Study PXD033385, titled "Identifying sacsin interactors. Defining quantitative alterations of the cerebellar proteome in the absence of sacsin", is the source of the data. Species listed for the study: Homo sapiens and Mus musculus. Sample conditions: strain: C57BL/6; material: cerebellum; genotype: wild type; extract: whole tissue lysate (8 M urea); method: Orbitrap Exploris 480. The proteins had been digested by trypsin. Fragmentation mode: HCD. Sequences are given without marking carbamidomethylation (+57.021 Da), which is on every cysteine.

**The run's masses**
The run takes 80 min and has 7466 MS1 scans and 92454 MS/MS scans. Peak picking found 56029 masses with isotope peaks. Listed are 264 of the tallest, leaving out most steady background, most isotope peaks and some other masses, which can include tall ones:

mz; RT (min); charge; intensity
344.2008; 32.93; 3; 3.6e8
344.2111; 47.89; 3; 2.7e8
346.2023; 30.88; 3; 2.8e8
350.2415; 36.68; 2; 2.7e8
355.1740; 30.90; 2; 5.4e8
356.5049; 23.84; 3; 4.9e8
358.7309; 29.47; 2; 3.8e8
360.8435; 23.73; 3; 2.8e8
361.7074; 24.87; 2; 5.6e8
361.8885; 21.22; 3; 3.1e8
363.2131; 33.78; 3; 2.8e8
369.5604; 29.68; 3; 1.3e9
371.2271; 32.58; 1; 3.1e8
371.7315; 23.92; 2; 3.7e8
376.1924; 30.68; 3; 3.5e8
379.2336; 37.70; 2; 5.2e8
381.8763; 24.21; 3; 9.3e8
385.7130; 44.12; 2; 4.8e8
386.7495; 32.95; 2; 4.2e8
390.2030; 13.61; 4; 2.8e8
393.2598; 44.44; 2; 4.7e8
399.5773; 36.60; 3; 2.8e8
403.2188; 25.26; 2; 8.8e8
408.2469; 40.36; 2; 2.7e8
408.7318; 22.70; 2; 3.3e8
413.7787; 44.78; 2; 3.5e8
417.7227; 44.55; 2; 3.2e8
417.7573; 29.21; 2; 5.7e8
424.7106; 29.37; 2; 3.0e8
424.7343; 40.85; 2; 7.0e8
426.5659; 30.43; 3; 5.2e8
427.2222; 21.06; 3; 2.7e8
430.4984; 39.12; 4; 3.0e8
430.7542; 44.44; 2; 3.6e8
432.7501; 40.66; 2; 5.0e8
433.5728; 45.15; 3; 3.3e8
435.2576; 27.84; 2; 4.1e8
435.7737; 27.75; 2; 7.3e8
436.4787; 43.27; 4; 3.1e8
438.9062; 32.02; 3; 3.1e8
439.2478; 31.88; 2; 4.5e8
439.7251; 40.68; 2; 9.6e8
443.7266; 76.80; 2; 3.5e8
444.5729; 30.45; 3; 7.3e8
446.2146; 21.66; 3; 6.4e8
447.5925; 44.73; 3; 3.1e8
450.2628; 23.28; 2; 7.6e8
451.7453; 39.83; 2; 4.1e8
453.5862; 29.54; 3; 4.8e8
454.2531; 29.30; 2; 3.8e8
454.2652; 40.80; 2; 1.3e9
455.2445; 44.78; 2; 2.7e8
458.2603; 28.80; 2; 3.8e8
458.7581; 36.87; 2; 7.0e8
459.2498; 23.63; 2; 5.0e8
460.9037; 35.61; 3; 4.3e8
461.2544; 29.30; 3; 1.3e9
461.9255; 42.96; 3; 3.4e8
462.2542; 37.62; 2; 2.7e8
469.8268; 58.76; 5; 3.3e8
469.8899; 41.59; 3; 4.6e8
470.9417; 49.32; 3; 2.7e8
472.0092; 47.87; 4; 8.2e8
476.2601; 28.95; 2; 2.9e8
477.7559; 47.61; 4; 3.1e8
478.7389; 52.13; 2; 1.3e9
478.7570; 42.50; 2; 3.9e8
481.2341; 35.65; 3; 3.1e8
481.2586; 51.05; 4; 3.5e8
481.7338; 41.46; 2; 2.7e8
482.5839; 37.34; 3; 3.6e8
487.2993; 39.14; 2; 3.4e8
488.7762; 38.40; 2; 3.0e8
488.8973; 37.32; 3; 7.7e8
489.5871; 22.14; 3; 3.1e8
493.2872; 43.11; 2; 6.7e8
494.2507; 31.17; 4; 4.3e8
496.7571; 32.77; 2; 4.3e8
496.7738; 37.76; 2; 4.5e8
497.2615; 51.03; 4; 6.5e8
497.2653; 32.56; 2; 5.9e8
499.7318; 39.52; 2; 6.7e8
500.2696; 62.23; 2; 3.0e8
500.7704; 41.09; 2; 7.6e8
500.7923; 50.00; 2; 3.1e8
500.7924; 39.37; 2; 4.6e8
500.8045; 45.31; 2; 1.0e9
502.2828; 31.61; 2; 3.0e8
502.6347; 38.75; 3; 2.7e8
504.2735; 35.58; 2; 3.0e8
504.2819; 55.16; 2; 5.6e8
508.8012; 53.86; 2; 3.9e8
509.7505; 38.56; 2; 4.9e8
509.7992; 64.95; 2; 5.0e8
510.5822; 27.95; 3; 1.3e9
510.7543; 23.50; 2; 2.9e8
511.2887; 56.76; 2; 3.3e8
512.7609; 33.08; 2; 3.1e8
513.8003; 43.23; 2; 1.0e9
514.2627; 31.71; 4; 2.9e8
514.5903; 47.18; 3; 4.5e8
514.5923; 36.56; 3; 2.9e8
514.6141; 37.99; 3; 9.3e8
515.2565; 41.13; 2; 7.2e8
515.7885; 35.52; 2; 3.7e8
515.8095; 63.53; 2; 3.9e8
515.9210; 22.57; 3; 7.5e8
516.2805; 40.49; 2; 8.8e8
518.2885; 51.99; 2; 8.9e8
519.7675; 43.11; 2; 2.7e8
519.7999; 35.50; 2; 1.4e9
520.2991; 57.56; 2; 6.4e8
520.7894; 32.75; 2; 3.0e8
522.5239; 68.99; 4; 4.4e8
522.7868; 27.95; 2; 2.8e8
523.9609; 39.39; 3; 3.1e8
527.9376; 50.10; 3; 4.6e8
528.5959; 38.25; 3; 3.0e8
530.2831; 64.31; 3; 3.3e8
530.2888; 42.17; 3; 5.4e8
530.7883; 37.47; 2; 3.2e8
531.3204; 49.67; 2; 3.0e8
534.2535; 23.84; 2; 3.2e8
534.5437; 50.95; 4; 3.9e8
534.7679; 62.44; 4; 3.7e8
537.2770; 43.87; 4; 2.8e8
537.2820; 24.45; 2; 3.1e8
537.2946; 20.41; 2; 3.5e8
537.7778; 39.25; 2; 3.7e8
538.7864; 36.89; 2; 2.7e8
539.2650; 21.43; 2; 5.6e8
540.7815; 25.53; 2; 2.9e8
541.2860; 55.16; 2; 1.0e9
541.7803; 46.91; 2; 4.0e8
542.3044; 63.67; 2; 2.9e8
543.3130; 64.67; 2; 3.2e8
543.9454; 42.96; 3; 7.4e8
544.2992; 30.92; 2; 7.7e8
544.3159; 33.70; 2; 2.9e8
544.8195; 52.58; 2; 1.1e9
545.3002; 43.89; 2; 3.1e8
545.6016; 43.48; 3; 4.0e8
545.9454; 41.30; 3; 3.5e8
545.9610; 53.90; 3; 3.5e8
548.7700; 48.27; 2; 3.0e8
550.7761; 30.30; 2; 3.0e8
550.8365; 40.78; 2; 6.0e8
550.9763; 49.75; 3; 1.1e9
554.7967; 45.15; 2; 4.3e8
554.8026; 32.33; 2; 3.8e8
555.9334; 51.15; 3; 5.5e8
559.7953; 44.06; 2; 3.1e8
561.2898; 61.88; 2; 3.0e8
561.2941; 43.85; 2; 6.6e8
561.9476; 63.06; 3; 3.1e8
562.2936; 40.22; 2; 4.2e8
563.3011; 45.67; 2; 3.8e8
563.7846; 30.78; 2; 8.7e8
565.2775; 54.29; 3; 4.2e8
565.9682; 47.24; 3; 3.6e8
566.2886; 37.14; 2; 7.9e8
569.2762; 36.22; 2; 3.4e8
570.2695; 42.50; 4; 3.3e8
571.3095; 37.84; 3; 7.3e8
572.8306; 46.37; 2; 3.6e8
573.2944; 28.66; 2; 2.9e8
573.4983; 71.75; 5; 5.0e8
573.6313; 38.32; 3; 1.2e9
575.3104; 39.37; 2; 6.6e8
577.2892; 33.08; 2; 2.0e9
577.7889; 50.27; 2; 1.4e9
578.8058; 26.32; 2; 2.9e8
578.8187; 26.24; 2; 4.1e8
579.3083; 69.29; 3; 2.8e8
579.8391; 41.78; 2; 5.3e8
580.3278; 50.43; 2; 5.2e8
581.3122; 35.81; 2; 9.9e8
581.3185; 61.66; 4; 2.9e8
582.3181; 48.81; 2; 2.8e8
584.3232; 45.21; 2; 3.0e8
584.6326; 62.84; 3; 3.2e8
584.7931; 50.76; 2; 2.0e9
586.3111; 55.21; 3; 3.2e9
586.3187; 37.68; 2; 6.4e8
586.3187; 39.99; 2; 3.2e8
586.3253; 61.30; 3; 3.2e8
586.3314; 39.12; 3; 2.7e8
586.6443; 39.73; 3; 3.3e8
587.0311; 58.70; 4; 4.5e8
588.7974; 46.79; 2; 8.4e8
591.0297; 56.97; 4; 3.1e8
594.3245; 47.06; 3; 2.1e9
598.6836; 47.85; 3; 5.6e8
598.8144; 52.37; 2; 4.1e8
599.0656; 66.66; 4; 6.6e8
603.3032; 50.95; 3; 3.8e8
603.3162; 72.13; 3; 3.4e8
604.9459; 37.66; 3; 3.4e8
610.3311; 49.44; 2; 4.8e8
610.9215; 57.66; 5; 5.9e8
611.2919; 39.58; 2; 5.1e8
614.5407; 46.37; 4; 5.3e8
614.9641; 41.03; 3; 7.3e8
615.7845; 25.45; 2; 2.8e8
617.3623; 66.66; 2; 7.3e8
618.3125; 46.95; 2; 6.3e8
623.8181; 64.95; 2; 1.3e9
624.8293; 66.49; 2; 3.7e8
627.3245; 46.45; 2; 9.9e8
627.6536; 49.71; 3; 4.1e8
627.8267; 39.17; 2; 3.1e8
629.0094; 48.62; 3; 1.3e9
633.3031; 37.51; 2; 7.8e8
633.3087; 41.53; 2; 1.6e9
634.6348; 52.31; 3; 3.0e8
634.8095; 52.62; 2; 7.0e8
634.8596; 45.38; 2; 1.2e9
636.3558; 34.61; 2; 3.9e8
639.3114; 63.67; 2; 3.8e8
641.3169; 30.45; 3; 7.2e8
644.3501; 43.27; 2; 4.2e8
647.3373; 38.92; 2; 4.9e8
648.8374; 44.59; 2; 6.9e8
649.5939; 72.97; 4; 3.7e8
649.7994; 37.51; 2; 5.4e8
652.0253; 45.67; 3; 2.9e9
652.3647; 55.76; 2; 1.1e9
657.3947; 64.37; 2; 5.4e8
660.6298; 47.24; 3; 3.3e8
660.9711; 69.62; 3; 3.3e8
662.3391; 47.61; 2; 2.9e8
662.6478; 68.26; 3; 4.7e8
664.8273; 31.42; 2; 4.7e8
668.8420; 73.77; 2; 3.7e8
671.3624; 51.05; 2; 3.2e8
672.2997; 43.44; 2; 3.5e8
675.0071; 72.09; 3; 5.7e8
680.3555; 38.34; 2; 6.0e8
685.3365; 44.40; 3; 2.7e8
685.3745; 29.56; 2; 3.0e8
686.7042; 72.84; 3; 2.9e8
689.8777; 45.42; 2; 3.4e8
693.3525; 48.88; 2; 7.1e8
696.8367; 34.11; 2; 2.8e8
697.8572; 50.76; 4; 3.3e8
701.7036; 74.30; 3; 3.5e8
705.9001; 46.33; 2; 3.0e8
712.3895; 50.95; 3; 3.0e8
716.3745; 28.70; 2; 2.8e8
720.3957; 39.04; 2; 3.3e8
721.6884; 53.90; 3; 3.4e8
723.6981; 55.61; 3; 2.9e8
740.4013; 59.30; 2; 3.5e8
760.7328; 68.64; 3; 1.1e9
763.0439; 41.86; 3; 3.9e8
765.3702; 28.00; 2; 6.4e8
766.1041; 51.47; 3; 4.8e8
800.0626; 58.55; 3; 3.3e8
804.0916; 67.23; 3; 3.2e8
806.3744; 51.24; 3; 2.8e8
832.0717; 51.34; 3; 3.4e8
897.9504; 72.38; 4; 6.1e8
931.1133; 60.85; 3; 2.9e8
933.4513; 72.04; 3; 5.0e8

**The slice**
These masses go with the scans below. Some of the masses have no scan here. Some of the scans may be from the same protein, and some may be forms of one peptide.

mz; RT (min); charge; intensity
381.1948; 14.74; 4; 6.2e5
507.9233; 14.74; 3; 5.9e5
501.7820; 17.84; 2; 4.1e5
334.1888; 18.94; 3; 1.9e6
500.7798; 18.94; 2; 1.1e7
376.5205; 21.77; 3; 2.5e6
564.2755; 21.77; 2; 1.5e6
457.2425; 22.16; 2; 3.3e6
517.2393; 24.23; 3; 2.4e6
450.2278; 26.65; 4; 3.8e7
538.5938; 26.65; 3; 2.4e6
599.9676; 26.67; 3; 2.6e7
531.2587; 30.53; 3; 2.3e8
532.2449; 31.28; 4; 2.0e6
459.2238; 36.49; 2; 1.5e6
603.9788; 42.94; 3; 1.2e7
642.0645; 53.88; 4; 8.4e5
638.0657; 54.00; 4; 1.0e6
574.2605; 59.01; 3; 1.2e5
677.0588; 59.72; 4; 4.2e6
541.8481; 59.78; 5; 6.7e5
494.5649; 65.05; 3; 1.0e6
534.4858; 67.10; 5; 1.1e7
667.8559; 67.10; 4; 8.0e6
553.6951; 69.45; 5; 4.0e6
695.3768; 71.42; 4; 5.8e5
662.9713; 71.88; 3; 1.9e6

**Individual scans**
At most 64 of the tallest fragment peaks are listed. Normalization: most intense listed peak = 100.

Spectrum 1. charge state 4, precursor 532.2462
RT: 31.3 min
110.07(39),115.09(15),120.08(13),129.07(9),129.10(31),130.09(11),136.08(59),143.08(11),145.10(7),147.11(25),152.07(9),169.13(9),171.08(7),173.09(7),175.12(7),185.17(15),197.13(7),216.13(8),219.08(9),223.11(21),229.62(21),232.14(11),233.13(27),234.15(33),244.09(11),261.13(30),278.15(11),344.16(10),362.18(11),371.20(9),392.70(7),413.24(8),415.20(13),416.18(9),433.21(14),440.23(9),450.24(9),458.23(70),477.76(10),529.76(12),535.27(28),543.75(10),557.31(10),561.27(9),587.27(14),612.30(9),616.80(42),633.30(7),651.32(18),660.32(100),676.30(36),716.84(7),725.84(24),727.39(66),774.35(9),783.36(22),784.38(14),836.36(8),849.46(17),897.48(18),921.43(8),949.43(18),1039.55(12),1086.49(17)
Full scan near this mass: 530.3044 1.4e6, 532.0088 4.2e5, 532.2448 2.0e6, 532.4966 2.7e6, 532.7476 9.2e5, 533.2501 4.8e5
Fragment matches: 147.11 [y1] | 234.15 [y2] | 371.20 [y3] | 413.24 [y7²⁺] | 477.76 [y8²⁺] | 535.27 [y9²⁺] | 616.80 [y10²⁺] | 660.32 [y11²⁺] | 725.84 [y12²⁺] | 783.36 [y13²⁺] | 261.13 [b2] | 362.18 [b3] | 433.21 [b4] | 561.27 [b5] | 676.30 [b6] | 129.10 [y1-H2O] | 130.09 [y1-NH3] | 216.13 [y2-H2O] | 651.32 [y11-H2O²⁺] | 716.84 [y12-H2O²⁺] | 774.35 [y13-H2O²⁺] | 197.13 [b2-CH4SO] | 344.16 [b3-H2O] | 415.20 [b4-H2O] | 612.30 [b6-CH4SO] | 233.13 [a2] | 145.10 [TA-CO internal] | 173.09 [TA internal] | 219.08 [MS internal] | 244.09 [QD internal] | 416.18 [TAQD internal] | 110.07 [Imm-H] | 136.08 [Imm-Y]
First choice: M[+15.9949]LTAQDMSYDEARNLHSK (99%)
From: Spectrin beta chain, non-erythrocytic 1 (Sptbn1, Q62261)

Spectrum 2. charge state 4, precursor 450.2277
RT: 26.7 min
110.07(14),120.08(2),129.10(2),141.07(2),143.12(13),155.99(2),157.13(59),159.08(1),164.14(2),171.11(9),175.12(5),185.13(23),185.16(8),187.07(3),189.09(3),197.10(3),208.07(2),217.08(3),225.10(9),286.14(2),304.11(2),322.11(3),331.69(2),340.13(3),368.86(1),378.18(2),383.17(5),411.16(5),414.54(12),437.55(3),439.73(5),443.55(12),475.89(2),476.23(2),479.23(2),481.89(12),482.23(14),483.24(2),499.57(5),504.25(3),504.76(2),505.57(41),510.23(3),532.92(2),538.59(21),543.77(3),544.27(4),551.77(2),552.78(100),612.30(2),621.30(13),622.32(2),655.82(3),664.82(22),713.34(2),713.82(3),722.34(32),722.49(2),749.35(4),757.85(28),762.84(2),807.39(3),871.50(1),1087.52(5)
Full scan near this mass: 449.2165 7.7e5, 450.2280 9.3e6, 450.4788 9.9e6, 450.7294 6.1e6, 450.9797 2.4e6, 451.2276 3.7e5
Fragment matches: 175.12 [y1] | 331.69 [y5²⁺] | 439.73 [y7²⁺] | 552.78 [y9²⁺] | 368.86 [y9³⁺] | 621.30 [y10²⁺] | 414.54 [y10³⁺] | 664.82 [y11²⁺] | 443.55 [y11³⁺] | 722.34 [y12²⁺] | 481.89 [y12³⁺] | 757.85 [y13²⁺] | 505.57 [y13³⁺] | 807.39 [y14²⁺] | 538.59 [y14³⁺] | 185.13 [b2] | 1087.52 [y9-NH3] | 543.77 [y9-H2O²⁺] | 544.27 [y9-NH3²⁺] | 612.30 [y10-H2O²⁺] | 655.82 [y11-H2O²⁺] | 713.34 [y12-H2O²⁺] | 713.82 [y12-NH3²⁺] | 749.35 [y13-NH3²⁺] | 157.13 [a2] | 143.12 [VA-CO internal] | 159.08 [AD-CO internal] | 171.11 [VA internal] | 187.07 [AD internal] | 189.09 [ES-CO internal] | 197.10 [SH-CO internal] | 217.08 [ES internal] | 225.10 [SH internal] | 286.14 [VAD internal] | 322.11 [DSH-H2O internal] | 340.13 [DSH internal] | 411.16 [ADSH internal] | 110.07 [Imm-H]
First choice: ALVADSHPESERISMR (99%)
From: Spectrin beta chain, non-erythrocytic 1 (Sptbn1, Q62261)

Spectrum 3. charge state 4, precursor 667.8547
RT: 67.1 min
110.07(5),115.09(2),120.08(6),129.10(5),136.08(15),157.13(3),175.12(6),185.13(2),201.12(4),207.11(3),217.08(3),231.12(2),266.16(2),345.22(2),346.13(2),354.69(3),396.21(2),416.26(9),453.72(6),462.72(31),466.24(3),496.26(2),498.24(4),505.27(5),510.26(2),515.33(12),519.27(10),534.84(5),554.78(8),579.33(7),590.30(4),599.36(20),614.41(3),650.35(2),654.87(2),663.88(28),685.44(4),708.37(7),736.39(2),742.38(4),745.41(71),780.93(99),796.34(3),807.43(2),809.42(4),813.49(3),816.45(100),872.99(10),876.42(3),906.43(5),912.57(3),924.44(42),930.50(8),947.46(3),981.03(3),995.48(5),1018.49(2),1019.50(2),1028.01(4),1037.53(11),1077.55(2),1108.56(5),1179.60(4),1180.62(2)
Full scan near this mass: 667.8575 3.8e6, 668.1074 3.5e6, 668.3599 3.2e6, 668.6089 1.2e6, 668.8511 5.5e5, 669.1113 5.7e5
Fragment matches: 175.12 [y1] | 345.22 [y3] | 416.26 [y4] | 515.33 [y5] | 685.44 [y7] | 813.49 [y8] | 912.57 [y9] | 534.84 [y10²⁺] | 599.36 [y11²⁺] | 663.88 [y12²⁺] | 745.41 [y13²⁺] | 780.93 [y14²⁺] | 816.45 [y15²⁺] | 872.99 [y16²⁺] | 930.50 [y17²⁺] | 981.03 [y18²⁺] | 266.16 [b2] | 466.24 [b4] | 579.33 [b5] | 708.37 [b6] | 354.69 [b6²⁺] | 809.42 [b7] | 924.44 [b8] | 462.72 [b8²⁺] | 1037.53 [b9] | 519.27 [b9²⁺] | 1108.56 [b10] | 554.78 [b10²⁺] | 1179.60 [b11] | 590.30 [b11²⁺] | 1028.01 [b18²⁺] | 1077.55 [b19²⁺] | 654.87 [y12-H2O²⁺] | 807.43 [y15-H2O²⁺] | 396.21 [b7-H2O²⁺] | 906.43 [b8-H2O] | 453.72 [b8-H2O²⁺] | 510.26 [b9-H2O²⁺] | 157.13 [AI-CO internal] | 185.13 [AI internal] | 217.08 [TD internal] | 346.13 [ETD internal] | 110.07 [Imm-H] | 136.08 [Imm-Y]
First choice: KHEAIETDIAAYEERVQAVVAVAR (99%)
From: Spectrin beta chain, non-erythrocytic 1 (Sptbn1, Q62261)

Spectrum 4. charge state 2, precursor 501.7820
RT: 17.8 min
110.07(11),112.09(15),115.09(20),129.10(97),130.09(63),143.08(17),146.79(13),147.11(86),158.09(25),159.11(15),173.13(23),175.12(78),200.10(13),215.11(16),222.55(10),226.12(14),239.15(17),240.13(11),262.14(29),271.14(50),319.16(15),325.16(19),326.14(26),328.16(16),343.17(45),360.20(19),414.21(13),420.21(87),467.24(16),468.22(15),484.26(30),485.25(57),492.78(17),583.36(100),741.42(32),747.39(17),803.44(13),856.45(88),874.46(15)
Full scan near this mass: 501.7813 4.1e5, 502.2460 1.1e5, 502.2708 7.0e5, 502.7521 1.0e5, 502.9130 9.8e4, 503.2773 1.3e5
Fragment matches: 147.11 [y1] | 262.14 [y2] | 319.16 [y3] | 420.21 [y4] | 747.39 [y7] | 583.36 [b5] | 856.45 [b8] | 129.10 [y1-H2O] | 130.09 [y1-NH3] | 239.15 [b2-NH3] | 492.78 [precursor-H2O²⁺] | 112.09 [Imm-R-NH3]
First choice: VRLVDTGDK (99%)
From: Spectrin beta chain, non-erythrocytic 1 (Sptbn1, Q62261)

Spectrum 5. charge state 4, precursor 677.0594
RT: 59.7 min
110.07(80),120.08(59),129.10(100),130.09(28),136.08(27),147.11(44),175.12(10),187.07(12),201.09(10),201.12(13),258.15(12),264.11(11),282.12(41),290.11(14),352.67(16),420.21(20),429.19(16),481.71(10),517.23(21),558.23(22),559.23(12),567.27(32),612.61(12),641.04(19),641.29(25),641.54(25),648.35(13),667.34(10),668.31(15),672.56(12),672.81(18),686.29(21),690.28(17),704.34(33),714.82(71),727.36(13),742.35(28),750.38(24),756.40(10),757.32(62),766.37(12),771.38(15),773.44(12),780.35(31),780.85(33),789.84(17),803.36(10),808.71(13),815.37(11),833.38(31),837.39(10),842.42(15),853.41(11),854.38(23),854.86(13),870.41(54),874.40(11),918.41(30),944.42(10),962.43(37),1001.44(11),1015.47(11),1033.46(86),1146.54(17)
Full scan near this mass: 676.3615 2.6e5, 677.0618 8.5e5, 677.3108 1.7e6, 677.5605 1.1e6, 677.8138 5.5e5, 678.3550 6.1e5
Fragment matches: 147.11 [y1] | 420.21 [y4] | 567.27 [y5] | 704.34 [y6] | 352.67 [y6²⁺] | 833.38 [y7] | 962.43 [y8] | 481.71 [y8²⁺] | 1033.46 [y9] | 517.23 [y9²⁺] | 1146.54 [y10] | 789.84 [y14²⁺] | 854.38 [y15²⁺] | 918.41 [y16²⁺] | 612.61 [y16³⁺] | 808.71 [y21³⁺] | 641.04 [y22⁴⁺] | 282.12 [b3] | 429.19 [b4] | 558.23 [b5] | 686.29 [b6] | 757.32 [b7] | 870.41 [b8] | 714.82 [b13²⁺] | 780.35 [b14²⁺] | 1001.44 [b18²⁺] | 129.10 [y1-H2O] | 130.09 [y1-NH3] | 258.15 [y2-H2O] | 815.37 [y7-H2O] | 944.42 [y8-H2O] | 264.11 [b3-H2O] | 842.42 [a8] | 672.56 [precursor-H2O⁴⁺] | 672.81 [precursor-NH3⁴⁺] | 187.07 [EG internal] | 201.09 [AE internal] | 110.07 [Imm-H] | 120.08 [Imm-F] | 641.29 [y22⁴⁺ M+1] | 641.54 [y22⁴⁺ M+2] | 780.85 [b14²⁺ M+1]
First choice: SGHFEQAIKEGEDMIAEEHFGSEK (99%)
From: Spectrin beta chain, non-erythrocytic 1 (Sptbn1, Q62261)

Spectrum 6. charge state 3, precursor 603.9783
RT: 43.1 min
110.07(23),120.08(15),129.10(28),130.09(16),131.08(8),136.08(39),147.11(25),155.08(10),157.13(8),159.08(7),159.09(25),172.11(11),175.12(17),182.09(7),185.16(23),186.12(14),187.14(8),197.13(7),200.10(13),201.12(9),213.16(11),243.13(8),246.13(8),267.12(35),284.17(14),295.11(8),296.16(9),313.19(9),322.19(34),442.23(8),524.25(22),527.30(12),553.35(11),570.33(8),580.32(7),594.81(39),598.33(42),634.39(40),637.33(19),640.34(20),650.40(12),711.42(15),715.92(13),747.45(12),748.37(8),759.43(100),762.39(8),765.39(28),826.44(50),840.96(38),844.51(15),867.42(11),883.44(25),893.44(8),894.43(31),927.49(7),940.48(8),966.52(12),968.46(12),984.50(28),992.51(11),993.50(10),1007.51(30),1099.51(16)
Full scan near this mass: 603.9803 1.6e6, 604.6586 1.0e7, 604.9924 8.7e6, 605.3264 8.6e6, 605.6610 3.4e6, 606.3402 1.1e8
Fragment matches: 147.11 [y1] | 284.17 [y2] | 640.34 [y5] | 883.44 [y7] | 442.23 [y7²⁺] | 1099.51 [y9] | 527.30 [b4] | 598.33 [b5] | 711.42 [b6] | 826.44 [b7] | 927.49 [b8] | 984.50 [b9] | 129.10 [y1-H2O] | 130.09 [y1-NH3] | 580.32 [b5-H2O] | 570.33 [a5] | 313.19 [LQA internal] | 110.07 [Imm-H] | 159.09 [Imm-W]
First choice: Q[+0.9840]RLQALDTGWNELHK (55%); or QRLQ[+0.9840]ALDTGWNELHK (40%)
From: Spectrin beta chain, non-erythrocytic 1 (Sptbn1, Q62261)

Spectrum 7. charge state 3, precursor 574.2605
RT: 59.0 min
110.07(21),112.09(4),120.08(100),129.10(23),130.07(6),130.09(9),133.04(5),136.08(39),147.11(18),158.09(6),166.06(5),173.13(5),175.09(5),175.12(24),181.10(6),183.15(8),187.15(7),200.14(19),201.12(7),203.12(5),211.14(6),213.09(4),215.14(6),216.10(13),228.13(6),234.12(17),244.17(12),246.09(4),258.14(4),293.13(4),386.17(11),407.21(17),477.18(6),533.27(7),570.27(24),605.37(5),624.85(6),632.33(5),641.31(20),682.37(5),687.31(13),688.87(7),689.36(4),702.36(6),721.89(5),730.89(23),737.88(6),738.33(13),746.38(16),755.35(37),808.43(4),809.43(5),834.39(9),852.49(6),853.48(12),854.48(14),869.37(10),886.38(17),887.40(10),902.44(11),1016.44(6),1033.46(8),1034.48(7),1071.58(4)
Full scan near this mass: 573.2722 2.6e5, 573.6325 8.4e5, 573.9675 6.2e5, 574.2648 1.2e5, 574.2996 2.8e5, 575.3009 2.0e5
Fragment matches: 175.12 [y1] | 407.21 [y3] | 570.27 [y4] | 641.31 [y5] | 755.35 [y6] | 886.38 [y7] | 1033.46 [y8] | 216.10 [b2] | 477.18 [b4] | 687.31 [b6] | 834.39 [b7] | 158.09 [y1-NH3] | 738.33 [y6-NH3] | 869.37 [y7-NH3] | 1016.44 [y8-NH3] | 183.15 [PL-CO internal] | 211.14 [PL internal] | 246.09 [MN internal] | 112.09 [Imm-R-NH3] | 120.08 [Imm-F] | 133.04 [Imm-C(cam)] | 136.08 [Imm-Y]
First choice: SQCTPLFMNAYTMR via the M+1 peak (99%)
From: Methylthioribulose-1-phosphate dehydratase (Apip, Q9WVQ5)

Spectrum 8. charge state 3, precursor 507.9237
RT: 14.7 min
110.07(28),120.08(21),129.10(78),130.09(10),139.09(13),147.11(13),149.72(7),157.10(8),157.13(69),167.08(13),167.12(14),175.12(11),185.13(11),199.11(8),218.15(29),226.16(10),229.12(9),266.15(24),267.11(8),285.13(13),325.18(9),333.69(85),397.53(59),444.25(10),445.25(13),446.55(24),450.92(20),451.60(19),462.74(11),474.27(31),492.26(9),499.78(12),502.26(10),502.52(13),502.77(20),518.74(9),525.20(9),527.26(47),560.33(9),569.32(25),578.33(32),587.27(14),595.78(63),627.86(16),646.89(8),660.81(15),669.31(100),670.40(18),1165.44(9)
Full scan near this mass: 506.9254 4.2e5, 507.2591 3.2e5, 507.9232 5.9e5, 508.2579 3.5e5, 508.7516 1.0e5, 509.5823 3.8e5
Fragment matches: 175.12 [y1] | 569.32 [y4] | 333.69 [y5²⁺] | 462.74 [y7²⁺] | 527.26 [y8²⁺] | 595.78 [y9²⁺] | 397.53 [y9³⁺] | 669.31 [y10²⁺] | 446.55 [y10³⁺] | 185.13 [b2] | 325.18 [y5-NH3²⁺] | 518.74 [y8-NH3²⁺] | 587.27 [y9-NH3²⁺] | 660.81 [y10-NH3²⁺] | 167.12 [b2-H2O] | 157.13 [a2] | 267.11 [HE internal] | 285.13 [FH internal] | 492.26 [PRHT internal] | 110.07 [Imm-H] | 120.08 [Imm-F]
First choice: AIFHEEEPRHTR (99%)
From: AP-3 complex subunit delta-1 (Ap3d1, O54774)

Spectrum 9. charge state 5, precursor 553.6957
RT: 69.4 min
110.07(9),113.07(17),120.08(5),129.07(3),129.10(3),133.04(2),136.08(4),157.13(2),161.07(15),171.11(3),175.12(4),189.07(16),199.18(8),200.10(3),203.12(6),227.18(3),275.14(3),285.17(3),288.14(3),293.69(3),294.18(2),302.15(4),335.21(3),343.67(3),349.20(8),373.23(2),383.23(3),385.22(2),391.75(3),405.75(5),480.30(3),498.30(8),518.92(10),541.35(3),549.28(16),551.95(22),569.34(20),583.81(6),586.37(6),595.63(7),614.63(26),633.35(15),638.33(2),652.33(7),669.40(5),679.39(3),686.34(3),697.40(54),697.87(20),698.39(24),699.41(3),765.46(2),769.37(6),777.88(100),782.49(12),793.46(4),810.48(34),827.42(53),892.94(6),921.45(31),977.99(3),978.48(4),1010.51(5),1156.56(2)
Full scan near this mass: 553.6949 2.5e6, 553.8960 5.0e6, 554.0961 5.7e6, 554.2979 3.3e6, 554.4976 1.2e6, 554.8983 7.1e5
Fragment matches: 175.12 [y1] | 549.28 [y4] | 275.14 [y4²⁺] | 686.34 [y5] | 343.67 [y5²⁺] | 1010.51 [y8] | 583.81 [y9²⁺] | 633.35 [y10²⁺] | 697.87 [y11²⁺] | 777.88 [y12²⁺] | 518.92 [y12³⁺] | 827.42 [y13²⁺] | 551.95 [y13³⁺] | 892.94 [y14²⁺] | 595.63 [y14³⁺] | 921.45 [y15²⁺] | 614.63 [y15³⁺] | 977.99 [y16²⁺] | 652.33 [y16³⁺] | 385.22 [b3] | 498.30 [b4] | 569.34 [b5] | 285.17 [b5²⁺] | 697.40 [b6] | 349.20 [b6²⁺] | 810.48 [b7] | 405.75 [b7²⁺] | 769.37 [y12-NH3²⁺] | 480.30 [b4-H2O] | 679.39 [b6-H2O] | 793.46 [b7-NH3] | 541.35 [a5] | 669.40 [a6] | 782.49 [a7] | 161.07 [GM-CO internal] | 171.11 [LG internal] | 189.07 [GM internal] | 199.18 [LL-CO internal] | 200.10 [AQ internal] | 227.18 [LL internal] | 288.14 [GMV internal] | 302.15 [LGM internal] | 110.07 [Imm-H] | 133.04 [Imm-C(cam)] | 136.08 [Imm-Y]
First choice: ERVLAQLLGMVCEVRPQVHPNYR (99%)
From: V-type proton ATPase subunit G 2 (Atp6v1g2, Q9WTT4)

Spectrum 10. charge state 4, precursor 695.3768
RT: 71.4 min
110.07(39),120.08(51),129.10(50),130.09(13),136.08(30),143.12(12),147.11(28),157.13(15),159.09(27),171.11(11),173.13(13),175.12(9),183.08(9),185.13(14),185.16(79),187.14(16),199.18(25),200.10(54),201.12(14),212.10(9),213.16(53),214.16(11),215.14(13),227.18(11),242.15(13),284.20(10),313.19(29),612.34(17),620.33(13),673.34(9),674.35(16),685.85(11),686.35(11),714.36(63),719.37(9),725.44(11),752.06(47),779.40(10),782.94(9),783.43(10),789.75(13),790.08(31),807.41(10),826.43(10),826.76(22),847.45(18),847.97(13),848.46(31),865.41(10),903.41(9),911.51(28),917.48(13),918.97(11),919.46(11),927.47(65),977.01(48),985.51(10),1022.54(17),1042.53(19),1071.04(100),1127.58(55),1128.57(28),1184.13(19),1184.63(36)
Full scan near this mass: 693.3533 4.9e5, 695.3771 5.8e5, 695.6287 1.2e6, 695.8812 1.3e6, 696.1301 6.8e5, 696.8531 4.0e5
Fragment matches: 848.46 [y7] | 985.51 [y8] | 782.94 [y13²⁺] | 847.45 [y14²⁺] | 927.47 [y15²⁺] | 977.01 [y16²⁺] | 1042.53 [y17²⁺] | 1071.04 [y18²⁺] | 714.36 [y18³⁺] | 1127.58 [y19²⁺] | 752.06 [y19³⁺] | 1184.13 [y20²⁺] | 789.75 [y20³⁺] | 213.16 [b2] | 284.20 [b3] | 847.97 [b15²⁺] | 201.12 [y2-H2O] | 620.33 [y5-NH3] | 918.97 [y15-NH3²⁺] | 185.16 [a2] | 143.12 [LG-CO internal] | 157.13 [LA-CO internal] | 171.11 [LG internal] | 185.13 [LA internal] | 199.18 [LL-CO internal] | 200.10 [AQ internal] | 212.10 [PN internal] | 214.16 [QL-CO internal] | 227.18 [LL internal] | 242.15 [QL internal] | 313.19 [LAQ internal] | 673.34 [PQVHPN internal] | 110.07 [Imm-H] | 136.08 [Imm-Y] | 790.08 [y20³⁺ M+1] | 1184.63 [y20²⁺ M+1]
First choice: VLAQLLGMVCEVRPQVHPNYRVTV (99%)
From: V-type proton ATPase subunit G 2 (Atp6v1g2, Q9WTT4)

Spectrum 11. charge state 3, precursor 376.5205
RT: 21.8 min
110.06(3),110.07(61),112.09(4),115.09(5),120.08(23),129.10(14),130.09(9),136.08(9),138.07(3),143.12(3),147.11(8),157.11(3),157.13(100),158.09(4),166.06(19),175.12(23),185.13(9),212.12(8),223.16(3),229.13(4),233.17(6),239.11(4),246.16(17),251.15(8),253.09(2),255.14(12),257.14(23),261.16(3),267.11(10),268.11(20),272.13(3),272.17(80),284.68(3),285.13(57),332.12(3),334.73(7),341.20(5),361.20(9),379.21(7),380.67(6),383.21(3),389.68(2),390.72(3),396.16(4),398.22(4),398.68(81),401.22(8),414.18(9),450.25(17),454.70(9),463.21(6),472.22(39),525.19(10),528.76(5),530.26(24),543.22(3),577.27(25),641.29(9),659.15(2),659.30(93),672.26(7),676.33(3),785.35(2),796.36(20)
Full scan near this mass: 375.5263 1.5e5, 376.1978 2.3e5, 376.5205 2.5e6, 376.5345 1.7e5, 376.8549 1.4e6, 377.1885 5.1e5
Relative to scan 8, the neutral mass is about 394.21 Da lighter. Shared peaks include scan 8's b2 and y1. Shifted by that mass, divided by the ion's charge: that scan's y9²⁺ to 398.68 (y6²⁺ here), y10²⁺ to 472.22 (y7²⁺ here).
Fragment matches: 175.12 [y1] | 272.17 [y2] | 401.22 [y3] | 530.26 [y4] | 659.30 [y5] | 796.36 [y6] | 398.68 [y6²⁺] | 472.22 [y7²⁺] | 528.76 [y8²⁺] | 185.13 [b2] | 157.11 [y1-H2O] | 158.09 [y1-NH3] | 255.14 [y2-NH3] | 641.29 [y5-H2O] | 389.68 [y6-H2O²⁺] | 463.21 [y7-H2O²⁺] | 157.13 [a2] | 233.17 [IF-CO internal] | 239.11 [HE-CO internal] | 257.14 [FH-CO internal] | 261.16 [IF internal] | 267.11 [HE internal] | 285.13 [FH internal] | 398.22 [IFH internal] | 414.18 [FHE internal] | 525.19 [HEEE internal] | 543.22 [FHEE internal] | 110.07 [Imm-H] | 112.09 [Imm-R-NH3] | 120.08 [Imm-F]
First choice: AIFHEEEPR (99%)
From: AP-3 complex subunit delta-1 (Ap3d1, O54774)

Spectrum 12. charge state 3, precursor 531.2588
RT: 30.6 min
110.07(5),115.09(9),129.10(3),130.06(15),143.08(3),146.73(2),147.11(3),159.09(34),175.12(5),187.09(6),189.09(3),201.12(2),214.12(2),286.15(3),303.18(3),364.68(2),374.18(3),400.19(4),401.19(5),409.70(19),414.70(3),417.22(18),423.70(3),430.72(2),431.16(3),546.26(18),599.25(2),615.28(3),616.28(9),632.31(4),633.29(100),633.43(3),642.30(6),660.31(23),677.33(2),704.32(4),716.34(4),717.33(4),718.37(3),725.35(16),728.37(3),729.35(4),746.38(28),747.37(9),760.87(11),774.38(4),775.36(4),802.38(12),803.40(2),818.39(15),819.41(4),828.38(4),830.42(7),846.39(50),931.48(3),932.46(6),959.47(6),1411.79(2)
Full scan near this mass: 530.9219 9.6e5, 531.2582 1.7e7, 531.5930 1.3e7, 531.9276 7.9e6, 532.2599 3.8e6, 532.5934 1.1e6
Fragment matches: 175.12 [y1] | 303.18 [y2] | 417.22 [y3] | 546.26 [y4] | 633.29 [y5] | 746.38 [y6] | 932.46 [y7] | 725.35 [y11²⁺] | 760.87 [y12²⁺] | 143.08 [b2] | 660.31 [b6] | 846.39 [b7] | 423.70 [b7²⁺] | 959.47 [b8] | 286.15 [y2-NH3] | 400.19 [y3-NH3] | 615.28 [y5-H2O] | 728.37 [y6-H2O] | 729.35 [y6-NH3] | 716.34 [y11-H2O²⁺] | 642.30 [b6-H2O] | 828.38 [b7-H2O] | 414.70 [b7-H2O²⁺] | 115.09 [a2] | 632.31 [a6] | 931.48 [a8] | 201.12 [LS internal] | 159.09 [Imm-W]
First choice: AAMRETWLSENQR (99%)
From: Spectrin beta chain, non-erythrocytic 1 (Sptbn1, Q62261) (or a close relative)

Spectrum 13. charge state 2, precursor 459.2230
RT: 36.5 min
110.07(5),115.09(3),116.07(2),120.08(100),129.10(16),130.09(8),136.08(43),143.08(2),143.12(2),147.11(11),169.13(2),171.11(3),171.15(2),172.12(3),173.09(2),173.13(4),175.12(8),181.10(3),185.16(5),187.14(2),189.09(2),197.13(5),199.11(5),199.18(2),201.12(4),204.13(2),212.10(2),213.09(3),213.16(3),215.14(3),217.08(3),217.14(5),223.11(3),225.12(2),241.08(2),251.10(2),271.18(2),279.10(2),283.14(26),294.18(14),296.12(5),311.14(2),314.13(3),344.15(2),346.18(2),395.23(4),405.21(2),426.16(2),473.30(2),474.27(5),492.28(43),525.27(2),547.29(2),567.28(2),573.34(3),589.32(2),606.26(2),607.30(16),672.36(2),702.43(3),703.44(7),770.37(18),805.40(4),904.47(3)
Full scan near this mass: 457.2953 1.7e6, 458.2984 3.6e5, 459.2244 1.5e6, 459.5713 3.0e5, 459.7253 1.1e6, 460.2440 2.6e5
Fragment matches: 147.11 [y1] | 294.18 [y2] | 395.23 [y3] | 492.28 [y4] | 607.30 [y5] | 770.37 [y6] | 311.14 [b2] | 426.16 [b3] | 129.10 [y1-H2O] | 130.09 [y1-NH3] | 474.27 [y4-H2O] | 606.26 [b5-H2O] | 283.14 [a2] | 171.11 [PT-CO internal] | 181.10 [PT-H2O internal] | 199.11 [PT internal] | 213.09 [DP internal] | 251.10 [YD-CO internal] | 279.10 [YD internal] | 296.12 [DPT-H2O internal] | 314.13 [DPT internal] | 346.18 [PTF internal] | 120.08 [Imm-F] | 136.08 [Imm-Y]
First choice: FYDPTFK (99%)
From: Glutamate carboxypeptidase 2 (Folh1, O35409) (or a close relative)

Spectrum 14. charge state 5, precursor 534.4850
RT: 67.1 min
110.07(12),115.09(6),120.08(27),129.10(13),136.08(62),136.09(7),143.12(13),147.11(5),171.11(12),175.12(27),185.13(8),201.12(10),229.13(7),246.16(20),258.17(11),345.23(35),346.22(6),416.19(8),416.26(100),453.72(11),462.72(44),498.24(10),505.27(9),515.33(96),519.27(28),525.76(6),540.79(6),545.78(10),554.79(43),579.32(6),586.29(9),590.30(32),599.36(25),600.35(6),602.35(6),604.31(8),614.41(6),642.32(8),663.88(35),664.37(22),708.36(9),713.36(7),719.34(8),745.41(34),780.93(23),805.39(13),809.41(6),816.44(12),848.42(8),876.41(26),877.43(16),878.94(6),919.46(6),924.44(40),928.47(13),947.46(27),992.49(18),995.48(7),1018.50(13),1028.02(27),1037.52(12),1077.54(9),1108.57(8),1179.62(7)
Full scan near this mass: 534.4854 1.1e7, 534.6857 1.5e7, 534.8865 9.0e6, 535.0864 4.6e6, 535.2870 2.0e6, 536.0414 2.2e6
Same neutral mass as scan 3, at another charge and at about the same time. Recurring here: that scan's y3, y4, y5, y11²⁺, y12²⁺, y13²⁺, y14²⁺ and y15²⁺.
Fragment matches: 175.12 [y1] | 246.16 [y2] | 345.23 [y3] | 416.26 [y4] | 515.33 [y5] | 258.17 [y5²⁺] | 599.36 [y11²⁺] | 663.88 [y12²⁺] | 745.41 [y13²⁺] | 780.93 [y14²⁺] | 816.44 [y15²⁺] | 579.32 [b5] | 708.36 [b6] | 809.41 [b7] | 924.44 [b8] | 462.72 [b8²⁺] | 1037.52 [b9] | 519.27 [b9²⁺] | 1108.57 [b10] | 554.79 [b10²⁺] | 1179.62 [b11] | 590.30 [b11²⁺] | 878.94 [b15²⁺] | 586.29 [b15³⁺] | 928.47 [b16²⁺] | 992.49 [b17²⁺] | 1028.02 [b18²⁺] | 1077.54 [b19²⁺] | 229.13 [y2-NH3] | 453.72 [b8-H2O²⁺] | 545.78 [b10-H2O²⁺] | 919.46 [b16-H2O²⁺] | 143.12 [AV-CO internal] | 171.11 [AV internal] | 185.13 [AI internal] | 110.07 [Imm-H] | 136.08 [Imm-Y]
First choice: KHEAIETDIAAYEERVQAVVAVAR (99%)
From: Spectrin beta chain, non-erythrocytic 1 (Sptbn1, Q62261)

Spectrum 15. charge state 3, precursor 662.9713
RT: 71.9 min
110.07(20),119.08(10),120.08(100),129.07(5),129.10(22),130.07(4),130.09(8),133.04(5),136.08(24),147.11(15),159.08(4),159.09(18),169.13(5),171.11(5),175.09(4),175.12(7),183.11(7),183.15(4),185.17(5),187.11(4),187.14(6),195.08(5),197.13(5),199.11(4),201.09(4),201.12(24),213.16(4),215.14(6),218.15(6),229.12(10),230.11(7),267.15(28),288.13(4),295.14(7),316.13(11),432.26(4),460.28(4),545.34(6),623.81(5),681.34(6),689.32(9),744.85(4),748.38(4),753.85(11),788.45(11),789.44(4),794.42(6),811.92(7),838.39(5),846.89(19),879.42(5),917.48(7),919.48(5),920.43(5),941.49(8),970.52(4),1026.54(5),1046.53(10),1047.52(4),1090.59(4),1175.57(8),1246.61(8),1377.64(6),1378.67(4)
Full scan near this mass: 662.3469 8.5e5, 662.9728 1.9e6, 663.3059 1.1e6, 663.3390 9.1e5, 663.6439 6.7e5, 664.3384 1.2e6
Fragment matches: 147.11 [y1] | 432.26 [y3] | 545.34 [y4] | 788.45 [y6] | 917.48 [y7] | 1046.53 [y8] | 1175.57 [y9] | 1246.61 [y10] | 623.81 [y10²⁺] | 1377.64 [y11] | 689.32 [y11²⁺] | 753.85 [y12²⁺] | 846.89 [y13²⁺] | 920.43 [y14²⁺] | 295.14 [b2] | 129.10 [y1-H2O] | 130.09 [y1-NH3] | 130.07 [y2-NH3²⁺] | 744.85 [y12-H2O²⁺] | 838.39 [y13-NH3²⁺] | 267.15 [a2] | 201.09 [AE internal] | 288.13 [WE-CO internal] | 316.13 [WE internal] | 120.08 [Imm-F] | 159.09 [Imm-W]
First choice: FFWEMAEEEGWIREK (99%)
From: Spectrin beta chain, non-erythrocytic 1 (Sptbn1, Q62261)

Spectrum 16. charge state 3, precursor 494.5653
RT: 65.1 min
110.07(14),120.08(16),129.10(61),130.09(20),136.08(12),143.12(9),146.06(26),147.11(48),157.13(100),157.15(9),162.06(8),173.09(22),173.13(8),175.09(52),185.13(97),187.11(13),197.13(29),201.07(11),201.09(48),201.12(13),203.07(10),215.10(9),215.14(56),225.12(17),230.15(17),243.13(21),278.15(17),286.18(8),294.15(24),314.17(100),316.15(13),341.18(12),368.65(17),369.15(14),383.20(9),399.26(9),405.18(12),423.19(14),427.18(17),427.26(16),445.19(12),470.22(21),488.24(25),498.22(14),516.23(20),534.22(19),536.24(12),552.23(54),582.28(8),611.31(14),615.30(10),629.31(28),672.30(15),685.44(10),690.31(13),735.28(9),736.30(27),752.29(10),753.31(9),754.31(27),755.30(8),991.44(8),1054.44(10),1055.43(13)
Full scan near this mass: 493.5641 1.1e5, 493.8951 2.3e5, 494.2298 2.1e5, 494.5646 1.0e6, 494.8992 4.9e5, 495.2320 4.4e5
Fragment matches: 147.11 [y1] | 294.15 [y2] | 423.19 [y3] | 552.23 [y4] | 754.31 [y5] | 427.18 [y6²⁺] | 1055.43 [y8] | 185.13 [b2] | 314.17 [b3] | 427.26 [b4] | 629.31 [b6] | 129.10 [y1-H2O] | 130.09 [y1-NH3] | 230.15 [y2-CH4SO] | 405.18 [y3-H2O] | 488.24 [y4-CH4SO] | 534.22 [y4-H2O] | 690.31 [y5-CH4SO] | 736.30 [y5-H2O] | 368.65 [y5-H2O²⁺] | 369.15 [y5-NH3²⁺] | 991.44 [y8-CH4SO] | 611.31 [b6-H2O] | 157.13 [a2] | 286.18 [a3] | 399.26 [a4] | 173.09 [AE-CO internal] | 173.13 [IS-CO internal] | 187.11 [DV-CO internal] | 201.09 [AE internal] | 201.12 [IS internal] | 203.07 [SD internal] | 215.10 [DV internal] | 215.14 [EI-CO internal] | 225.12 [EI-H2O internal] | 243.13 [EI internal] | 316.15 [ISD internal] | 445.19 [EISD internal]
First choice: LAEISDVW[+15.9949]EEM[+15.9949]K (90%)
From: Spectrin beta chain, non-erythrocytic 1 (Sptbn1, Q62261)

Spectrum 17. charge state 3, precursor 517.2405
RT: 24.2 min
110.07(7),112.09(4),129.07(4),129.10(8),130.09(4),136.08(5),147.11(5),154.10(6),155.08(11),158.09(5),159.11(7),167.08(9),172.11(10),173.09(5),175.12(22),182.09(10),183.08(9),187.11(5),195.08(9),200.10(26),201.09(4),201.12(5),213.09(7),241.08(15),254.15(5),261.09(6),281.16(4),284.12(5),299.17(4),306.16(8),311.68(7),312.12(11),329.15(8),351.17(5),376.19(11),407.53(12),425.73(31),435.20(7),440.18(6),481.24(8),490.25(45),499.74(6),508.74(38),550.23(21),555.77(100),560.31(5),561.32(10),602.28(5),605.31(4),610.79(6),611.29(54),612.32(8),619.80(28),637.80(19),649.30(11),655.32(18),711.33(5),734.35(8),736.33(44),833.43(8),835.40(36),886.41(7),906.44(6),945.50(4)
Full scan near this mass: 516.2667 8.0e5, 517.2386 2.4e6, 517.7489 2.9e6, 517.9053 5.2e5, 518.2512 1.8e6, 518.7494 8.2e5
Fragment matches: 175.12 [y1] | 311.68 [y4²⁺] | 376.19 [y5²⁺] | 425.73 [y6²⁺] | 490.25 [y7²⁺] | 555.77 [y8²⁺] | 619.80 [y9²⁺] | 655.32 [y10²⁺] | 241.08 [b2] | 312.12 [b3] | 440.18 [b4] | 158.09 [y1-NH3] | 605.31 [y4-NH3] | 734.35 [y5-NH3] | 833.43 [y6-NH3] | 481.24 [y7-H2O²⁺] | 610.79 [y9-H2O²⁺] | 611.29 [y9-NH3²⁺] | 213.09 [a2] | 284.12 [a3] | 155.08 [E[-18.0106]A-CO internal] | 172.11 [AQ-CO internal] | 183.08 [E[-18.0106]A internal] | 200.10 [AQ internal] | 261.09 [ME internal] | 112.09 [Imm-R-NH3] | 136.08 [Imm-Y]
First choice: EE[-18.0106]AQMEVEQYRR (45%); or E[-18.0106]EAQMEVEQYRR (45%)
From: V-type proton ATPase subunit G 2 (Atp6v1g2, Q9WTT4)

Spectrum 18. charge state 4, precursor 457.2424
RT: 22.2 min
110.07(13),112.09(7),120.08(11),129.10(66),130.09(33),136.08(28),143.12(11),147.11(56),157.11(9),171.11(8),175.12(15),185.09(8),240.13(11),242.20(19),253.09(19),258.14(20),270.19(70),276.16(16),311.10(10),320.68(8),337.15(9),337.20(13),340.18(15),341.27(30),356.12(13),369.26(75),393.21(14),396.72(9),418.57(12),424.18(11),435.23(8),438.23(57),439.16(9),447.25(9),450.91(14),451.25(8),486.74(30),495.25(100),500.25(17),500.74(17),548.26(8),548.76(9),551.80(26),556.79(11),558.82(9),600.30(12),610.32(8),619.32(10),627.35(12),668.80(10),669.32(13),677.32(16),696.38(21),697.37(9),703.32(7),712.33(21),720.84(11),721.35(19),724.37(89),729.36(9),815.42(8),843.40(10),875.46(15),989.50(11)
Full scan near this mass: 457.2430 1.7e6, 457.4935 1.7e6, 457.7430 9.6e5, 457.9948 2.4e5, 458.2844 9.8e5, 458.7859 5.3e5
Fragment matches: 147.11 [y1] | 276.16 [y2] | 337.20 [y5²⁺] | 875.46 [y7] | 438.23 [y7²⁺] | 989.50 [y8] | 495.25 [y8²⁺] | 551.80 [y9²⁺] | 729.36 [y13²⁺] | 270.19 [b2] | 369.26 [b3] | 724.37 [b7] | 129.10 [y1-H2O] | 130.09 [y1-NH3] | 258.14 [y2-H2O] | 486.74 [y8-NH3²⁺] | 600.30 [y10-NH3²⁺] | 720.84 [y13-NH3²⁺] | 242.20 [a2] | 341.27 [a3] | 696.38 [a7] | 356.12 [S[-18.0106]DGN internal] | 112.09 [Imm-R-NH3] | 721.35 [y13-NH3²⁺ M+1]
First choice: RLVS[-18.0106]DGNINSDRIQEK (50%); or RLVSD[-18.0106]GNINSDRIQEK (35%)
From: Spectrin beta chain, non-erythrocytic 1 (Sptbn1, Q62261)

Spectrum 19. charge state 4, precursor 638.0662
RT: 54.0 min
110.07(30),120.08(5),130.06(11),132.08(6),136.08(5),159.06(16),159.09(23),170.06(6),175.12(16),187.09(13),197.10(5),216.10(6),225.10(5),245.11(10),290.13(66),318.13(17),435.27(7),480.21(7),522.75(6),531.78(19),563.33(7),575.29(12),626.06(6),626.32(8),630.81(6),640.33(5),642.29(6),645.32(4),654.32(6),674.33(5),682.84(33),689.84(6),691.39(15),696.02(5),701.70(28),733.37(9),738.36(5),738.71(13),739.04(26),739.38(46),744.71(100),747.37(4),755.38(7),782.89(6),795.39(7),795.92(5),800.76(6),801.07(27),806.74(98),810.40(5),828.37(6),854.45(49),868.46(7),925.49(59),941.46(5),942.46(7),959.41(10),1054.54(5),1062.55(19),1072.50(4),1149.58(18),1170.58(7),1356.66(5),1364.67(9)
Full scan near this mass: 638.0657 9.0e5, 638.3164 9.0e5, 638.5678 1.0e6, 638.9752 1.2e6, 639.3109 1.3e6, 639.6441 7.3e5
Fragment matches: 175.12 [y1] | 435.27 [y3] | 563.33 [y4] | 691.39 [y5] | 854.45 [y6] | 925.49 [y7] | 1062.55 [y8] | 531.78 [y8²⁺] | 1149.58 [y9] | 575.29 [y9²⁺] | 1364.67 [y11] | 682.84 [y11²⁺] | 739.38 [y12²⁺] | 795.92 [y13²⁺] | 701.70 [y17³⁺] | 744.71 [y18³⁺] | 806.74 [y19³⁺] | 318.13 [b2] | 959.41 [b7] | 480.21 [b7²⁺] | 1072.50 [b8] | 630.81 [y10-NH3²⁺] | 290.13 [a2] | 197.10 [SH-CO internal] | 216.10 [SQ internal] | 225.10 [SH internal] | 110.07 [Imm-H] | 120.08 [Imm-F] | 136.08 [Imm-Y] | 159.09 [Imm-W]
First choice: MWENRQNLLSQSHAYQQFLR (99%)
From: Spectrin beta chain, non-erythrocytic 1 (Sptbn1, Q62261)

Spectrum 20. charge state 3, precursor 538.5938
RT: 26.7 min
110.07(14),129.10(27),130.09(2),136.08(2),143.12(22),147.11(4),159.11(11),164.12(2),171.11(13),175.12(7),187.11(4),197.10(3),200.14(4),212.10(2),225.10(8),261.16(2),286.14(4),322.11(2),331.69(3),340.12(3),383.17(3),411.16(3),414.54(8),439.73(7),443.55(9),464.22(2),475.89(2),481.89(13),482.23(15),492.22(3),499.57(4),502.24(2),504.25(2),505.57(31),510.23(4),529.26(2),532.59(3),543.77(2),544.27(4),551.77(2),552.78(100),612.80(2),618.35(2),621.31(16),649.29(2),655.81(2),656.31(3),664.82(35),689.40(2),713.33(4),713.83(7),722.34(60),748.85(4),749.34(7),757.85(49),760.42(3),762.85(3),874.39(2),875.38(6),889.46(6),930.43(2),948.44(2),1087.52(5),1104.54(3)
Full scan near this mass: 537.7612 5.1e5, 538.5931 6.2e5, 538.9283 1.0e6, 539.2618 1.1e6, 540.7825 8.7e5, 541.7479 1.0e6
Compared with scan 2, this peptide measures about 184.12 Da lighter. The two peak together, so the shorter may have broken off the longer in the ion source. The peaks in common include that scan's y9²⁺, y10²⁺, y11²⁺, y11³⁺, y12²⁺, y12³⁺, y13²⁺ and y13³⁺.
Fragment matches: 175.12 [y1] | 331.69 [y5²⁺] | 439.73 [y7²⁺] | 504.25 [y8²⁺] | 1104.54 [y9] | 552.78 [y9²⁺] | 621.31 [y10²⁺] | 664.82 [y11²⁺] | 443.55 [y11³⁺] | 722.34 [y12²⁺] | 481.89 [y12³⁺] | 757.85 [y13²⁺] | 505.57 [y13³⁺] | 171.11 [b2] | 286.14 [b3] | 510.23 [b5] | 1087.52 [y9-NH3] | 543.77 [y9-H2O²⁺] | 544.27 [y9-NH3²⁺] | 612.80 [y10-NH3²⁺] | 655.81 [y11-H2O²⁺] | 656.31 [y11-NH3²⁺] | 713.33 [y12-H2O²⁺] | 713.83 [y12-NH3²⁺] | 748.85 [y13-H2O²⁺] | 749.34 [y13-NH3²⁺] | 492.22 [b5-H2O] | 143.12 [a2] | 482.23 [a5] | 532.59 [precursor-H2O³⁺] | 197.10 [SH-CO internal] | 225.10 [SH internal] | 322.11 [DSH-H2O internal] | 340.12 [DSH internal] | 411.16 [ADSH internal] | 110.07 [Imm-H]
First choice: VADSHPESERISMR (99%)
From: Spectrin beta chain, non-erythrocytic 1 (Sptbn1, Q62261)

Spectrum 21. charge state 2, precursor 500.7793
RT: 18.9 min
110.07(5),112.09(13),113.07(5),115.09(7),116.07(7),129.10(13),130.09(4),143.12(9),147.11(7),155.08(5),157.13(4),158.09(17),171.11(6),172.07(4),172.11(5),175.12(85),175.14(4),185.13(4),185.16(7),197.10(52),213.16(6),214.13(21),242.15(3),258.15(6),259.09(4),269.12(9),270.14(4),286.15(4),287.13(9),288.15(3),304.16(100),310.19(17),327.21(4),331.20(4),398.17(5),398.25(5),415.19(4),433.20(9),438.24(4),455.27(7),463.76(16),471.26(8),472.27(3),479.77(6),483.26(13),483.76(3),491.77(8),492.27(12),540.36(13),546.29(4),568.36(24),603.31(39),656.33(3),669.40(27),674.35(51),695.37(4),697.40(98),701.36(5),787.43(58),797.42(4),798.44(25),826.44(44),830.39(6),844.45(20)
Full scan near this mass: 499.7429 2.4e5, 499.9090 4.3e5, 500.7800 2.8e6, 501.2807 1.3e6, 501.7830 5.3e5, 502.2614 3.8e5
Fragment matches: 175.12 [y1] | 304.16 [y2] | 433.20 [y3] | 546.29 [y4] | 603.31 [y5] | 674.35 [y6] | 787.43 [y7] | 472.27 [y8²⁺] | 214.13 [b2] | 327.21 [b3] | 398.25 [b4] | 455.27 [b5] | 568.36 [b6] | 697.40 [b7] | 826.44 [b8] | 158.09 [y1-NH3] | 286.15 [y2-H2O] | 287.13 [y2-NH3] | 415.19 [y3-H2O] | 656.33 [y6-H2O] | 463.76 [y8-NH3²⁺] | 197.10 [b2-NH3] | 310.19 [b3-NH3] | 438.24 [b5-NH3] | 540.36 [a6] | 669.40 [a7] | 798.44 [a8] | 491.77 [precursor-H2O²⁺] | 143.12 [GI-CO internal] | 157.13 [LA-CO internal] | 171.11 [GI internal] | 185.13 [LA internal] | 242.15 [LAG internal] | 259.09 [EE internal] | 112.09 [Imm-R-NH3]
First choice: GRLAGIEER (99%)
From: Spectrin beta chain, non-erythrocytic 1 (Sptbn1, Q62261)

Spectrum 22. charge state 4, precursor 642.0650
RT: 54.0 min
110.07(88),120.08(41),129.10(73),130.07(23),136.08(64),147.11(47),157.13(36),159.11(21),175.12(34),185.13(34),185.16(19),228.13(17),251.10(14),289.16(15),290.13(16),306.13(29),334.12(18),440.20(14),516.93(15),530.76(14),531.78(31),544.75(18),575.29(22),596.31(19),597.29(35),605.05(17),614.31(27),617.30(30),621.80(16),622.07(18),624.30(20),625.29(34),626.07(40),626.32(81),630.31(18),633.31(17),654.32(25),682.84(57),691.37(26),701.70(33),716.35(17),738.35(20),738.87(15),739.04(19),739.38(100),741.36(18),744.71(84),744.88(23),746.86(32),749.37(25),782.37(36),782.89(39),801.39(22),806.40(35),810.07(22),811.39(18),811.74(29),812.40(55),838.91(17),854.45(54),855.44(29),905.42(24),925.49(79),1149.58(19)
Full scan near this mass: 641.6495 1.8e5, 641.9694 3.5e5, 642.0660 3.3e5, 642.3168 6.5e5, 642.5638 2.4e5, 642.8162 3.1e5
Relative to scan 19, this peptide measures about 16.00 Da heavier. The peaks in common include that scan's y7, y8²⁺, y9, y9²⁺, y11²⁺, y12²⁺, y17³⁺ and y18³⁺. Shifted by that mass: scan 19's b2 to 334.12.
Fragment matches: 175.12 [y1] | 854.45 [y6] | 925.49 [y7] | 531.78 [y8²⁺] | 1149.58 [y9] | 575.29 [y9²⁺] | 682.84 [y11²⁺] | 739.38 [y12²⁺] | 701.70 [y17³⁺] | 744.71 [y18³⁺] | 334.12 [b2] | 544.75 [b8²⁺] | 306.13 [a2] | 626.07 [precursor-CH4SO⁴⁺] | 110.07 [Imm-H] | 120.08 [Imm-F] | 136.08 [Imm-Y] | 626.32 [precursor-CH4SO⁴⁺ M+1]
First choice: M[+15.9949]WENRQNLLSQSHAYQQFLR (90%)
From: Spectrin beta chain, non-erythrocytic 1 (Sptbn1, Q62261)

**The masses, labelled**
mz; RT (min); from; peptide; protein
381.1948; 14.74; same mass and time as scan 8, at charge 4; AIFHEEEPRHTR; Ap3d1
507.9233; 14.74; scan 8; AIFHEEEPRHTR; Ap3d1
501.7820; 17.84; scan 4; VRLVDTGDK; Sptbn1
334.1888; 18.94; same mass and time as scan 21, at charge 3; GRLAGIEER; Sptbn1
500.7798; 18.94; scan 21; GRLAGIEER; Sptbn1
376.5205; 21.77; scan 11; AIFHEEEPR; Ap3d1
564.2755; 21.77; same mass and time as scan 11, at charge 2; AIFHEEEPR; Ap3d1
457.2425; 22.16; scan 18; RLVS[-18.0106]DGNINSDRIQEK (site uncertain); Sptbn1
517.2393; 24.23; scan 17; EE[-18.0106]AQMEVEQYRR (site uncertain); Atp6v1g2
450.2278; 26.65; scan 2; ALVADSHPESERISMR; Sptbn1
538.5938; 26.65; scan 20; VADSHPESERISMR; Sptbn1
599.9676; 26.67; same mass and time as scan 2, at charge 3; ALVADSHPESERISMR; Sptbn1
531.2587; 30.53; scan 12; AAMRETWLSENQR; Sptbn1 (or a close relative)
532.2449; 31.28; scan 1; M[+15.9949]LTAQDMSYDEARNLHSK; Sptbn1
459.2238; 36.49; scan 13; FYDPTFK; Folh1 (or a close relative)
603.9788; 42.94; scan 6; Q[+0.9840]RLQALDTGWNELHK (site uncertain); Sptbn1
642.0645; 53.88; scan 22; M[+15.9949]WENRQNLLSQSHAYQQFLR; Sptbn1
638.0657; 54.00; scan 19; MWENRQNLLSQSHAYQQFLR; Sptbn1
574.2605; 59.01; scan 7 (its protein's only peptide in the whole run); SQCTPLFMNAYTMR via the M+1 peak; Apip (rests on one peptide)
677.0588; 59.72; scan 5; SGHFEQAIKEGEDMIAEEHFGSEK; Sptbn1
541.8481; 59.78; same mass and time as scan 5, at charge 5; SGHFEQAIKEGEDMIAEEHFGSEK; Sptbn1
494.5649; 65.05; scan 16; LAEISDVW[+15.9949]EEM[+15.9949]K; Sptbn1
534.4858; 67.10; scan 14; KHEAIETDIAAYEERVQAVVAVAR; Sptbn1
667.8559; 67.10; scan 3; KHEAIETDIAAYEERVQAVVAVAR; Sptbn1
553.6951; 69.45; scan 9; ERVLAQLLGMVCEVRPQVHPNYR; Atp6v1g2
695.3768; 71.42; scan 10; VLAQLLGMVCEVRPQVHPNYRVTV; Atp6v1g2
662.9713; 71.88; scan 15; FFWEMAEEEGWIREK; Sptbn1

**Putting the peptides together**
- Scans 1, 2, 3, 4, 5, 6, 12, 14, 15, 16, 18, 19, 20, 21 and 22: 13 peptides of Spectrin beta chain, non-erythrocytic 1 (Sptbn1, Q62261). These scans cover residues 431-443, 463-486, 643-657, 691-714, 822-830, 1037-1048, 1142-1176, 1234-1249, 1295-1312, 1657-1672 and 1905-1913 of its 2363 residues. 1 of the peptides could also come from a close relative.
- Scans 8 and 11: 2 peptides of AP-3 complex subunit delta-1 (Ap3d1, O54774). These scans cover residues 643-654 of its 1199 residues.
- Scans 9, 10 and 17: 3 peptides of V-type proton ATPase subunit G 2 (Atp6v1g2, Q9WTT4). These scans cover residues 38-49 and 93-118 of its 118 residues.